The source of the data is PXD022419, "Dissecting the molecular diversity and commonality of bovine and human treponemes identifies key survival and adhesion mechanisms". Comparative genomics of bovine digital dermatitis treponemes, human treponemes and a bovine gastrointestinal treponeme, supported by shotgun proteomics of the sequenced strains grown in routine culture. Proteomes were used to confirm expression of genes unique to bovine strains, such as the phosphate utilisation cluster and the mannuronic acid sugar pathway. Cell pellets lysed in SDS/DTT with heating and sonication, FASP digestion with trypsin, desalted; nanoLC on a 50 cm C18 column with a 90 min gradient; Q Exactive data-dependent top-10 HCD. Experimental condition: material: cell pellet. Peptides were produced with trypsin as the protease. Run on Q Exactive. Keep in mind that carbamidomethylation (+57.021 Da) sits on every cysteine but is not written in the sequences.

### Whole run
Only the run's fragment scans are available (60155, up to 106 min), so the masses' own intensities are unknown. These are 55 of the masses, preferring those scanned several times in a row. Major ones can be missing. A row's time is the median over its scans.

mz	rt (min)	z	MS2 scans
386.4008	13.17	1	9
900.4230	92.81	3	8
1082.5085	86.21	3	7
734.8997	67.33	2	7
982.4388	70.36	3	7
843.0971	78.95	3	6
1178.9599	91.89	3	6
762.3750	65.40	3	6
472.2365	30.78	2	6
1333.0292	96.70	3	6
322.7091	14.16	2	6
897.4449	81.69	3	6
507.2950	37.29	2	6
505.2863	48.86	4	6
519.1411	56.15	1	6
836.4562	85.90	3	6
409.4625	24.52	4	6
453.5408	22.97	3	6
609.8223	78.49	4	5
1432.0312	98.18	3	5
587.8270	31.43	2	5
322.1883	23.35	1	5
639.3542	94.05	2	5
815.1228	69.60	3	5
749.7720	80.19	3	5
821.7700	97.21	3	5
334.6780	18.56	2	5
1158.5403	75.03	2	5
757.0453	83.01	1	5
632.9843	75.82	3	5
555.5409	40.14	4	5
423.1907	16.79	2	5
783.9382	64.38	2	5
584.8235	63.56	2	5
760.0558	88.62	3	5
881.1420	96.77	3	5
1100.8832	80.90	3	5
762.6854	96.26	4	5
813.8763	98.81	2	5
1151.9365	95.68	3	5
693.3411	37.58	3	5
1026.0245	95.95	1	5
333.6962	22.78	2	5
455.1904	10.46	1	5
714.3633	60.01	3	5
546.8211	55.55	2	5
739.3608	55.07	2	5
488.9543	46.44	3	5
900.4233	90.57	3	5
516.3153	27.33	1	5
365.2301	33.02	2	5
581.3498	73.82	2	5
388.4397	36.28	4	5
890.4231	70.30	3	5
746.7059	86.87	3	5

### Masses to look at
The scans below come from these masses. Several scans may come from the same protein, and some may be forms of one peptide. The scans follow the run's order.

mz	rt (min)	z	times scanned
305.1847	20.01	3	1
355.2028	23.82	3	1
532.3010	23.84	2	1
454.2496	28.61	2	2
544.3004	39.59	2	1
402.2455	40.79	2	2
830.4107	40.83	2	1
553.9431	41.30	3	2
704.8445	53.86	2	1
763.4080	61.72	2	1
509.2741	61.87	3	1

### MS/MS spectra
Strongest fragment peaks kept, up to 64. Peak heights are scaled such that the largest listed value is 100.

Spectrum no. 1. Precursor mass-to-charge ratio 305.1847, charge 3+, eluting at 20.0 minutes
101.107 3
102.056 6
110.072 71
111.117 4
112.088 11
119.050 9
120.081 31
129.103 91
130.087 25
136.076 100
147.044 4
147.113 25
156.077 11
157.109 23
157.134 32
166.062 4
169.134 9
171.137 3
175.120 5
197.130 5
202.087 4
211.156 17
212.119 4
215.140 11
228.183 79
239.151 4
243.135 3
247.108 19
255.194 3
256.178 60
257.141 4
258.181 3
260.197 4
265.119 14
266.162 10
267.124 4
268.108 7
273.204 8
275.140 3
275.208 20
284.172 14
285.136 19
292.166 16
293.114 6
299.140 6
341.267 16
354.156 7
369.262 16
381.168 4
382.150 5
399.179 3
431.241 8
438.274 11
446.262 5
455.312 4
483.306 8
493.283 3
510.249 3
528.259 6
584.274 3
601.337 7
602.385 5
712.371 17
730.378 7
Shortlist:
1) RVINFHK, 0.99
From: Diaminopropionate ammonia-lyase (ygeX, A0A0B7GRS5, Treponema phagedenis)
Annotated peaks: 101.107 = imm. K, 110.072 = imm. H, 112.088 = imm. R-NH3, 120.081 = imm. F, 129.103 = y1-H2O, 130.087 = y1-NH3, 147.113 = y1, 228.183 = a2, 239.151 = b2-NH3, 256.178 = b2, 266.162 = y2-H2O, 284.172 = y2, 341.267 = a3, 369.262 = b3, 399.179 = internal NFH, 431.241 = y3, 455.312 = a4, 483.306 = b4, 528.259 = y4-NH3

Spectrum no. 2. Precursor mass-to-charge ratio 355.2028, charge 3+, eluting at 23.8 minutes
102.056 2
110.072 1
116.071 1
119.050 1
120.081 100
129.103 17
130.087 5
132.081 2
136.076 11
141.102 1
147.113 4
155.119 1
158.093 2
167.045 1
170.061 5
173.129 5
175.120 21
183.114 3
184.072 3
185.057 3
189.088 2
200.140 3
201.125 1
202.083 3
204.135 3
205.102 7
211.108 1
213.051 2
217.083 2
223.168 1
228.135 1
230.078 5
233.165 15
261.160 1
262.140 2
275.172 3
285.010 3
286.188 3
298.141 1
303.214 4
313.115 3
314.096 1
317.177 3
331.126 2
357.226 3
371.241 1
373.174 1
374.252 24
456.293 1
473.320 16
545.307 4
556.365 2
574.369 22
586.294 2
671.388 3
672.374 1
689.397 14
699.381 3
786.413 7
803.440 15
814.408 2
Shortlist:
1) FINDTVAKR, 0.99
From: Diaminopropionate ammonia-lyase (ygeX, A0A0B7GRS5, Treponema phagedenis)
Annotated peaks: 120.081 = imm. F, 158.093 = y1-NH3, 173.129 = internal TV-CO, 175.120 = y1, 183.114 = internal TV-H2O, 189.088 = internal DT-CO, 200.140 = internal AK, 201.125 = internal TV, 202.083 = internal ND-CO, 217.083 = internal DT, 228.135 = internal IN, 230.078 = internal ND, 233.165 = a2, 261.160 = b2, 286.188 = y2-NH3, 303.214 = y2, 313.115 = internal NDT-H2O, 331.126 = internal NDT, 357.226 = y3-NH3, 374.252 = y3, 456.293 = y4-NH3, 473.320 = y4, 574.369 = y5, 671.388 = y6-H2O, 672.374 = y6-NH3, 689.397 = y6, 786.413 = y7-NH3, 803.440 = y7

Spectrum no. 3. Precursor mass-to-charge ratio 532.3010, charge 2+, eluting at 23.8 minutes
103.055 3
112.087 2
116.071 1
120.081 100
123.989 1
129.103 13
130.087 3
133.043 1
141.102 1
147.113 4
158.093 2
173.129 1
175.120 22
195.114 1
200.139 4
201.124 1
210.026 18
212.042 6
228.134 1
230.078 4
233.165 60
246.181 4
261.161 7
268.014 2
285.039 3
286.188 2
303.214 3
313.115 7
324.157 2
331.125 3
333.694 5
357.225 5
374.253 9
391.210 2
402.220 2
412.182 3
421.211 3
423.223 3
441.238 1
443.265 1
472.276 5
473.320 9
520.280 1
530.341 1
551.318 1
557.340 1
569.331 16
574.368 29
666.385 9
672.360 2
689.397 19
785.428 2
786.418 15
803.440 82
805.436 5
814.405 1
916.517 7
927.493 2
Same neutral mass as scan 2, at another charge and at about the same time. Shared peaks include that scan's b2, y1, y2, y3, y4, y5, y6 and y7.
Shortlist:
1) FINDTVAKR, 0.99
From: Diaminopropionate ammonia-lyase (ygeX, A0A0B7GRS5, Treponema phagedenis)
Annotated peaks: 112.087 = imm. R-NH3, 120.081 = imm. F, 158.093 = y1-NH3, 173.129 = internal TV-CO, 175.120 = y1, 200.139 = internal AK, 201.124 = internal TV, 228.134 = internal IN, 230.078 = internal ND, 233.165 = a2, 261.161 = b2, 286.188 = y2-NH3, 303.214 = y2, 313.115 = internal NDT-H2O, 331.125 = internal NDT, 357.225 = y3-NH3, 374.253 = y3, 402.220 = y7²⁺, 473.320 = y4, 557.340 = y5-NH3, 574.368 = y5, 689.397 = y6, 785.428 = y7-H2O, 786.418 = y7-NH3, 803.440 = y7, 916.517 = y8

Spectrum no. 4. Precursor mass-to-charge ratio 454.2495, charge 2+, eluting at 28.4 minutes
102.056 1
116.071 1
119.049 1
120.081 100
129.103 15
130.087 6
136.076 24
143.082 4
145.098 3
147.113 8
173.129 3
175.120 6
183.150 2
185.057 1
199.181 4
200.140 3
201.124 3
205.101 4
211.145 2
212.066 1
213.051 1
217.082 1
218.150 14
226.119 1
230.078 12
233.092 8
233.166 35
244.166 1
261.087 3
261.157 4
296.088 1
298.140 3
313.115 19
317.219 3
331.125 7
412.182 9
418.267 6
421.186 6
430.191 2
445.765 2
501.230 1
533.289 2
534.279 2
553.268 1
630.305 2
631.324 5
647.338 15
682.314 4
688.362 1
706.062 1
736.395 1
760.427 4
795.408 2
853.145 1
Against scan 2, the neutral mass is about 156.10 Da lighter. The peaks in common include scan 2's b2. Moved by the same mass: that scan's y2 to 147.113 (y1 here), y3 to 218.150 (y2 here), y4 to 317.219 (y3 here), y5 to 418.267 (y4 here), y6 to 533.289 (y5 here).
Shortlist:
1) FINDTVAK, 0.99
From: Diaminopropionate ammonia-lyase (ygeX, A0A0B7GRS5, Treponema phagedenis)
Annotated peaks: 120.081 = imm. F, 129.103 = y1-H2O, 130.087 = y1-NH3, 147.113 = y1, 200.140 = y2-H2O, 201.124 = y2-NH3, 217.082 = internal DT, 218.150 = y2, 230.078 = internal ND, 233.166 = a2, 261.157 = b2, 313.115 = internal NDT-H2O, 317.219 = y3, 331.125 = internal NDT, 418.267 = y4, 430.191 = internal NDTV, 533.289 = y5, 630.305 = y6-NH3, 647.338 = y6, 760.427 = y7

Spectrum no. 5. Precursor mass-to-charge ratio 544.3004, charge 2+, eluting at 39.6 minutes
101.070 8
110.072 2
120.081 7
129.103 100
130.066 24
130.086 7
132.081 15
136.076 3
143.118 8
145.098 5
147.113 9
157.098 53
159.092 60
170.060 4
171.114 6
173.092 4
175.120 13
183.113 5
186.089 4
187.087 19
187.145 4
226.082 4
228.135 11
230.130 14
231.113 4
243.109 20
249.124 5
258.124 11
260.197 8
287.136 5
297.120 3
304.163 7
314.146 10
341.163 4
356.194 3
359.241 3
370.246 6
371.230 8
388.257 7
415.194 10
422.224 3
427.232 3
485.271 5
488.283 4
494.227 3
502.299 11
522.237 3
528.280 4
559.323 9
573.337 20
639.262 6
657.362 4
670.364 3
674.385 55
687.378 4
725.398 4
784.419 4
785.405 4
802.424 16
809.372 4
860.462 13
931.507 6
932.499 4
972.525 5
Shortlist:
1) GVAWTANQLK, 0.99
From: Diaminopropionate ammonia-lyase (ygeX, A0A0B7GRS5, Treponema phagedenis)
Annotated peaks: 101.070 = imm. Q, 129.103 = a2, 130.086 = y1-NH3, 143.118 = internal VA-CO, 145.098 = internal TA-CO, 147.113 = y1, 157.098 = b2, 159.092 = imm. W, 171.114 = internal VA, 173.092 = internal TA, 186.089 = internal AN, 228.135 = b3, 230.130 = internal AW-CO, 243.109 = internal NQ, 258.124 = internal AW, 260.197 = y2, 287.136 = internal TAN, 314.146 = internal ANQ, 356.194 = internal NQL, 370.246 = y3-H2O, 371.230 = y3-NH3, 388.257 = y3, 415.194 = internal TANQ, 422.224 = y7-NH3²⁺, 427.232 = internal ANQL, 485.271 = y4-NH3, 502.299 = y4, 573.337 = y5, 657.362 = y6-NH3, 674.385 = y6, 860.462 = y7, 931.507 = y8

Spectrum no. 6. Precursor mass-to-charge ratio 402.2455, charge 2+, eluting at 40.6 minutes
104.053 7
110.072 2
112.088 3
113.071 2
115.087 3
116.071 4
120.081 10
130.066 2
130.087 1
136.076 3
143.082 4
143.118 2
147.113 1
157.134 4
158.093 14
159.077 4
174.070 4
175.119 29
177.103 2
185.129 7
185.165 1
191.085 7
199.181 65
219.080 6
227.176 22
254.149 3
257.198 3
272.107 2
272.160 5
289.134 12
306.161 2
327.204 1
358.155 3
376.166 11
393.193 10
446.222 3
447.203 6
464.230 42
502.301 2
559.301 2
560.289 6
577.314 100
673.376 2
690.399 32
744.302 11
Shortlist:
1) ILLASMR, 0.99
From: Diaminopropionate ammonia-lyase (ygeX, A0A0B7GRS5, Treponema phagedenis)
Annotated peaks: 104.053 = imm. M, 112.088 = imm. R-NH3, 157.134 = internal LA-CO, 158.093 = y1-NH3, 159.077 = internal AS, 175.119 = y1, 185.129 = internal LA, 191.085 = internal SM-CO, 199.181 = a2, 219.080 = internal SM, 227.176 = b2, 254.149 = internal LAS-H2O, 272.160 = internal LAS, 289.134 = y2-NH3, 306.161 = y2, 376.166 = y3-NH3, 393.193 = y3, 446.222 = y4-H2O, 447.203 = y4-NH3, 464.230 = y4, 559.301 = y5-H2O, 560.289 = y5-NH3, 577.314 = y5, 673.376 = y6-NH3, 690.399 = y6

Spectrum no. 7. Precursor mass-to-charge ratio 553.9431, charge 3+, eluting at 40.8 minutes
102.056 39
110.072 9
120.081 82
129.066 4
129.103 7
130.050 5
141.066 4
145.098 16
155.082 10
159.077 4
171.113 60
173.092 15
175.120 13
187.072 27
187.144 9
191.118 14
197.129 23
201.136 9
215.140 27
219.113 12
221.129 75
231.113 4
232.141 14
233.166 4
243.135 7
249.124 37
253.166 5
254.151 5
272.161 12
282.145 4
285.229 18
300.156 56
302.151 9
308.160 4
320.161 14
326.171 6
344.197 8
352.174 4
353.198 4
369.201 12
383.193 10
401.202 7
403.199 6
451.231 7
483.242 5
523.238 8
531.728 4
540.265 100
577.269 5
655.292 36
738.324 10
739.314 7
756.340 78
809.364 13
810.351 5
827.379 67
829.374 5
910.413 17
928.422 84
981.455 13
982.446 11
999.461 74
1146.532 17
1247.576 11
Shortlist:
1) LGEITFATATDGNHGR, 0.99
From: Diaminopropionate ammonia-lyase (ygeX, A0A0B7GRS5, Treponema phagedenis)
Annotated peaks: 102.056 = imm. E, 110.072 = imm. H, 120.081 = imm. F, 145.098 = internal AT-CO, 155.082 = internal AT-H2O, 159.077 = internal GE-CO, 171.113 = b2, 173.092 = internal AT, 175.120 = y1, 187.072 = internal GE, 187.144 = internal IT-CO, 191.118 = internal FA-CO, 197.129 = internal IT-H2O, 215.140 = internal IT, 219.113 = internal FA, 221.129 = internal TF-CO, 231.113 = internal TF-H2O, 232.141 = y2, 243.135 = internal EI, 249.124 = internal TF, 272.161 = a3, 282.145 = b3-H2O, 300.156 = b3, 302.151 = internal TFA-H2O, 320.161 = internal TFA, 352.174 = y3-NH3, 369.201 = y3, 401.202 = internal GEIT, 483.242 = y4, 523.238 = y5-NH3, 540.265 = y5, 655.292 = y6, 738.324 = y7-H2O, 739.314 = y7-NH3, 756.340 = y7, 809.364 = y8-H2O, 810.351 = y8-NH3, 827.379 = y8, 910.413 = y9-H2O, 928.422 = y9, 981.455 = y10-H2O, 999.461 = y10, 1146.532 = y11, 1247.576 = y12

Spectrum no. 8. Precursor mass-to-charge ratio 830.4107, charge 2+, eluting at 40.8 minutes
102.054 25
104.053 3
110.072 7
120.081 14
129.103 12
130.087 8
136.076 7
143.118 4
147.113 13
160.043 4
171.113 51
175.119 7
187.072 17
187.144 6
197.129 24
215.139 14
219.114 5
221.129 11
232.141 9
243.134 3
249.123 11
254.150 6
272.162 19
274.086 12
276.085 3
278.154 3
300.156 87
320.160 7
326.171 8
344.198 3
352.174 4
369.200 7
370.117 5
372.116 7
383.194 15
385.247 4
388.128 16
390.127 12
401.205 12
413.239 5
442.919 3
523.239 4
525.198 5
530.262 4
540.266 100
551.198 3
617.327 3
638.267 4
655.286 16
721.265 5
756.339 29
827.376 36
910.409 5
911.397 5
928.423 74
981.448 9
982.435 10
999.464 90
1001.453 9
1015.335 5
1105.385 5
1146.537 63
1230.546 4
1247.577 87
The same neutral mass as scan 7, at another charge and at about the same time. Shared peaks include scan 7's y5, y6, y7, y8, y9, y10, y11 and y12.
Shortlist:
1) LGEITFATATDGNHGR, 0.99
From: Diaminopropionate ammonia-lyase (ygeX, A0A0B7GRS5, Treponema phagedenis)
Annotated peaks: 102.054 = imm. E, 110.072 = imm. H, 120.081 = imm. F, 143.118 = a2, 171.113 = b2, 175.119 = y1, 187.072 = internal GE, 187.144 = internal IT-CO, 197.129 = internal IT-H2O, 215.139 = internal IT, 219.114 = internal FA, 221.129 = internal TF-CO, 232.141 = y2, 243.134 = internal EI, 249.123 = internal TF, 272.162 = a3, 300.156 = b3, 320.160 = internal TFA, 352.174 = y3-NH3, 369.200 = y3, 385.247 = a4, 401.205 = internal GEIT, 413.239 = b4, 523.239 = y5-NH3, 540.266 = y5, 638.267 = y6-NH3, 655.286 = y6, 756.339 = y7, 827.376 = y8, 910.409 = y9-H2O, 911.397 = y9-NH3, 928.423 = y9, 981.448 = y10-H2O, 982.435 = y10-NH3, 999.464 = y10, 1146.537 = y11, 1230.546 = y12-NH3, 1247.577 = y12

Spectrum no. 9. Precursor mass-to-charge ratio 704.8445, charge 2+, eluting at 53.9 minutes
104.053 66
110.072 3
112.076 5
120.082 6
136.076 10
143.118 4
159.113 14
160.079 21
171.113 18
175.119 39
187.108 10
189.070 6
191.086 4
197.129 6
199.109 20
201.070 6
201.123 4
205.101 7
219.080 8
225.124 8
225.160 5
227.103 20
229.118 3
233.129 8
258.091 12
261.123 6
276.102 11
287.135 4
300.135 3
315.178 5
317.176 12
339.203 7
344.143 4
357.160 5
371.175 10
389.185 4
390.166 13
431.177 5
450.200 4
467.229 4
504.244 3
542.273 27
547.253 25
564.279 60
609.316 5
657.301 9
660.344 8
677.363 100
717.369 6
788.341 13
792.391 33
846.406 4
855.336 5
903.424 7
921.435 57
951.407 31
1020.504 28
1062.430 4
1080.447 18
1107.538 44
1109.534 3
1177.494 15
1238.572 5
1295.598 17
Shortlist:
1) LGMSVEDLPYER, 0.99
From: Diaminopropionate ammonia-lyase (ygeX, A0A0B7GRS5, Treponema phagedenis)
Annotated peaks: 104.053 = imm. M, 136.076 = imm. Y, 143.118 = a2, 159.113 = internal SV-CO, 171.113 = b2, 175.119 = y1, 187.108 = internal SV, 189.070 = internal GM, 191.086 = internal MS-CO, 201.070 = internal MS-H2O, 201.123 = internal VE-CO, 219.080 = internal MS, 229.118 = internal VE, 233.129 = internal PY-CO, 258.091 = internal GMS-H2O, 261.123 = internal PY, 276.102 = internal GMS, 287.135 = y2-NH3, 371.175 = b4-H2O, 389.185 = b4, 390.166 = internal PYE, 431.177 = internal SVED, 450.200 = y3-NH3, 467.229 = y3, 547.253 = y4-NH3, 564.279 = y4, 660.344 = y5-NH3, 677.363 = y5, 792.391 = y6, 903.424 = y7-H2O, 921.435 = y7, 1020.504 = y8, 1107.538 = y9, 1238.572 = y10, 1295.598 = y11
Further peaks fit a co-eluting peptide: MTPEYMDGYFR [z=2] - 542.273 = y4, 657.301 = y5, 788.341 = y6, 951.407 = y7, 1080.447 = y8, 1177.494 = y9

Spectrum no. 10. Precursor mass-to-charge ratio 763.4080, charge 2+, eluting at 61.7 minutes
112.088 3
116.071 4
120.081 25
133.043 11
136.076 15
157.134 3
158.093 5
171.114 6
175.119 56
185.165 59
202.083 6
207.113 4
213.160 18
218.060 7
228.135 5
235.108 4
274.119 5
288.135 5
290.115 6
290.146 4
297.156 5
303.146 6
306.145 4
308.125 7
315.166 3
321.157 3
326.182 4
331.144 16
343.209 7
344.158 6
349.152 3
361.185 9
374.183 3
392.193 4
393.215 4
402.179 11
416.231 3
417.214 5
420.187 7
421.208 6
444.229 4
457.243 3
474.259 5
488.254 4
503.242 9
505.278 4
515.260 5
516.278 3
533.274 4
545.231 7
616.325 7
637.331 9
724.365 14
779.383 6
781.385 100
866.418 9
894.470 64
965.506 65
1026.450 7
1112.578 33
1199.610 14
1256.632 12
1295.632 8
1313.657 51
Shortlist:
1) VLGGSFAIGSYIADR, 0.99
From: Diaminopropionate ammonia-lyase (ygeX, A0A0B7GRS5, Treponema phagedenis)
Annotated peaks: 112.088 = imm. R-NH3, 120.081 = imm. F, 136.076 = imm. Y, 158.093 = y1-NH3, 171.114 = internal LG, 175.119 = y1, 185.165 = a2, 202.083 = internal GGS, 207.113 = internal SF-CO, 213.160 = b2, 228.135 = internal LGG, 235.108 = internal SF, 288.135 = internal SFA-H2O, 290.115 = internal GSY-H2O, 290.146 = y2, 306.145 = internal SFA, 308.125 = internal GSY, 315.166 = internal LGGS, 344.158 = y3-NH3, 349.152 = internal GGSF, 361.185 = y3, 421.208 = internal IGSY, 457.243 = y4-NH3, 637.331 = y5, 724.365 = y6, 781.385 = y7, 894.470 = y8, 965.506 = y9, 1112.578 = y10, 1199.610 = y11, 1256.632 = y12, 1295.632 = y13-H2O, 1313.657 = y13
Further peaks fit a co-eluting peptide: CGLLDCVECGTCSYICPAR [z=3] - 218.060 = b2, 331.144 = b3, 343.209 = y3, 444.229 = b4, 503.242 = y4, 616.325 = y5, 779.383 = y6, 866.418 = y7, 1026.450 = y8

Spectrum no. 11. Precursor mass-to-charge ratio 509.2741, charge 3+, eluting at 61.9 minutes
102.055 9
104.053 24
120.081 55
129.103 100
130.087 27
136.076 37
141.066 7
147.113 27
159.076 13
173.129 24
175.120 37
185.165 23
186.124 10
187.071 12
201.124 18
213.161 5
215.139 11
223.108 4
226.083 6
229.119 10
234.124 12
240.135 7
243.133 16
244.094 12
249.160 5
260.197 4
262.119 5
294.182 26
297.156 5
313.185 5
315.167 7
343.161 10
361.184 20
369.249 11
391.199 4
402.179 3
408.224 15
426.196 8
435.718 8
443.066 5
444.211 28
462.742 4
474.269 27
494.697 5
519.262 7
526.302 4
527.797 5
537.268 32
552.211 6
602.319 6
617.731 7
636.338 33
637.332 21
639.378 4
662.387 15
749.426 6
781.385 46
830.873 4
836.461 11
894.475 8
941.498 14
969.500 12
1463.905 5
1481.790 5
Same neutral mass as scan 10, at another charge and at about the same time. The peaks in common include scan 10's b2, y1, y3, y5, y7 and y8.
Shortlist:
1) VLGGSFAIGSYIADR, 0.99
From: Diaminopropionate ammonia-lyase (ygeX, A0A0B7GRS5, Treponema phagedenis)
Annotated peaks: 120.081 = imm. F, 136.076 = imm. Y, 175.120 = y1, 185.165 = a2, 213.161 = b2, 315.167 = internal LGGS, 361.184 = y3, 391.199 = y7²⁺, 474.269 = y4, 637.332 = y5, 781.385 = y7, 894.475 = y8

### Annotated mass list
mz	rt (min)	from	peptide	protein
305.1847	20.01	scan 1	RVINFHK	ygeX
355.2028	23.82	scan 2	FINDTVAKR	ygeX
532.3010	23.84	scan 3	FINDTVAKR	ygeX
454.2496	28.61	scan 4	FINDTVAK	ygeX
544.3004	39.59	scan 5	GVAWTANQLK	ygeX
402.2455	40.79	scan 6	ILLASMR	ygeX
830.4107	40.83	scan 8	LGEITFATATDGNHGR	ygeX
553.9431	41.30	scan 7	LGEITFATATDGNHGR	ygeX
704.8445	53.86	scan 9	LGMSVEDLPYER	ygeX
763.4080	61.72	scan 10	VLGGSFAIGSYIADR	ygeX
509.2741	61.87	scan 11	VLGGSFAIGSYIADR	ygeX

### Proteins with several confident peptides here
- Scans 1, 2, 3, 4, 5, 6, 7, 8, 9, 10 and 11: 8 peptides of Diaminopropionate ammonia-lyase (ygeX, A0A0B7GRS5, Treponema phagedenis). These scans cover residues 4-10, 20-34, 75-101 and 111-136 of its 400 residues.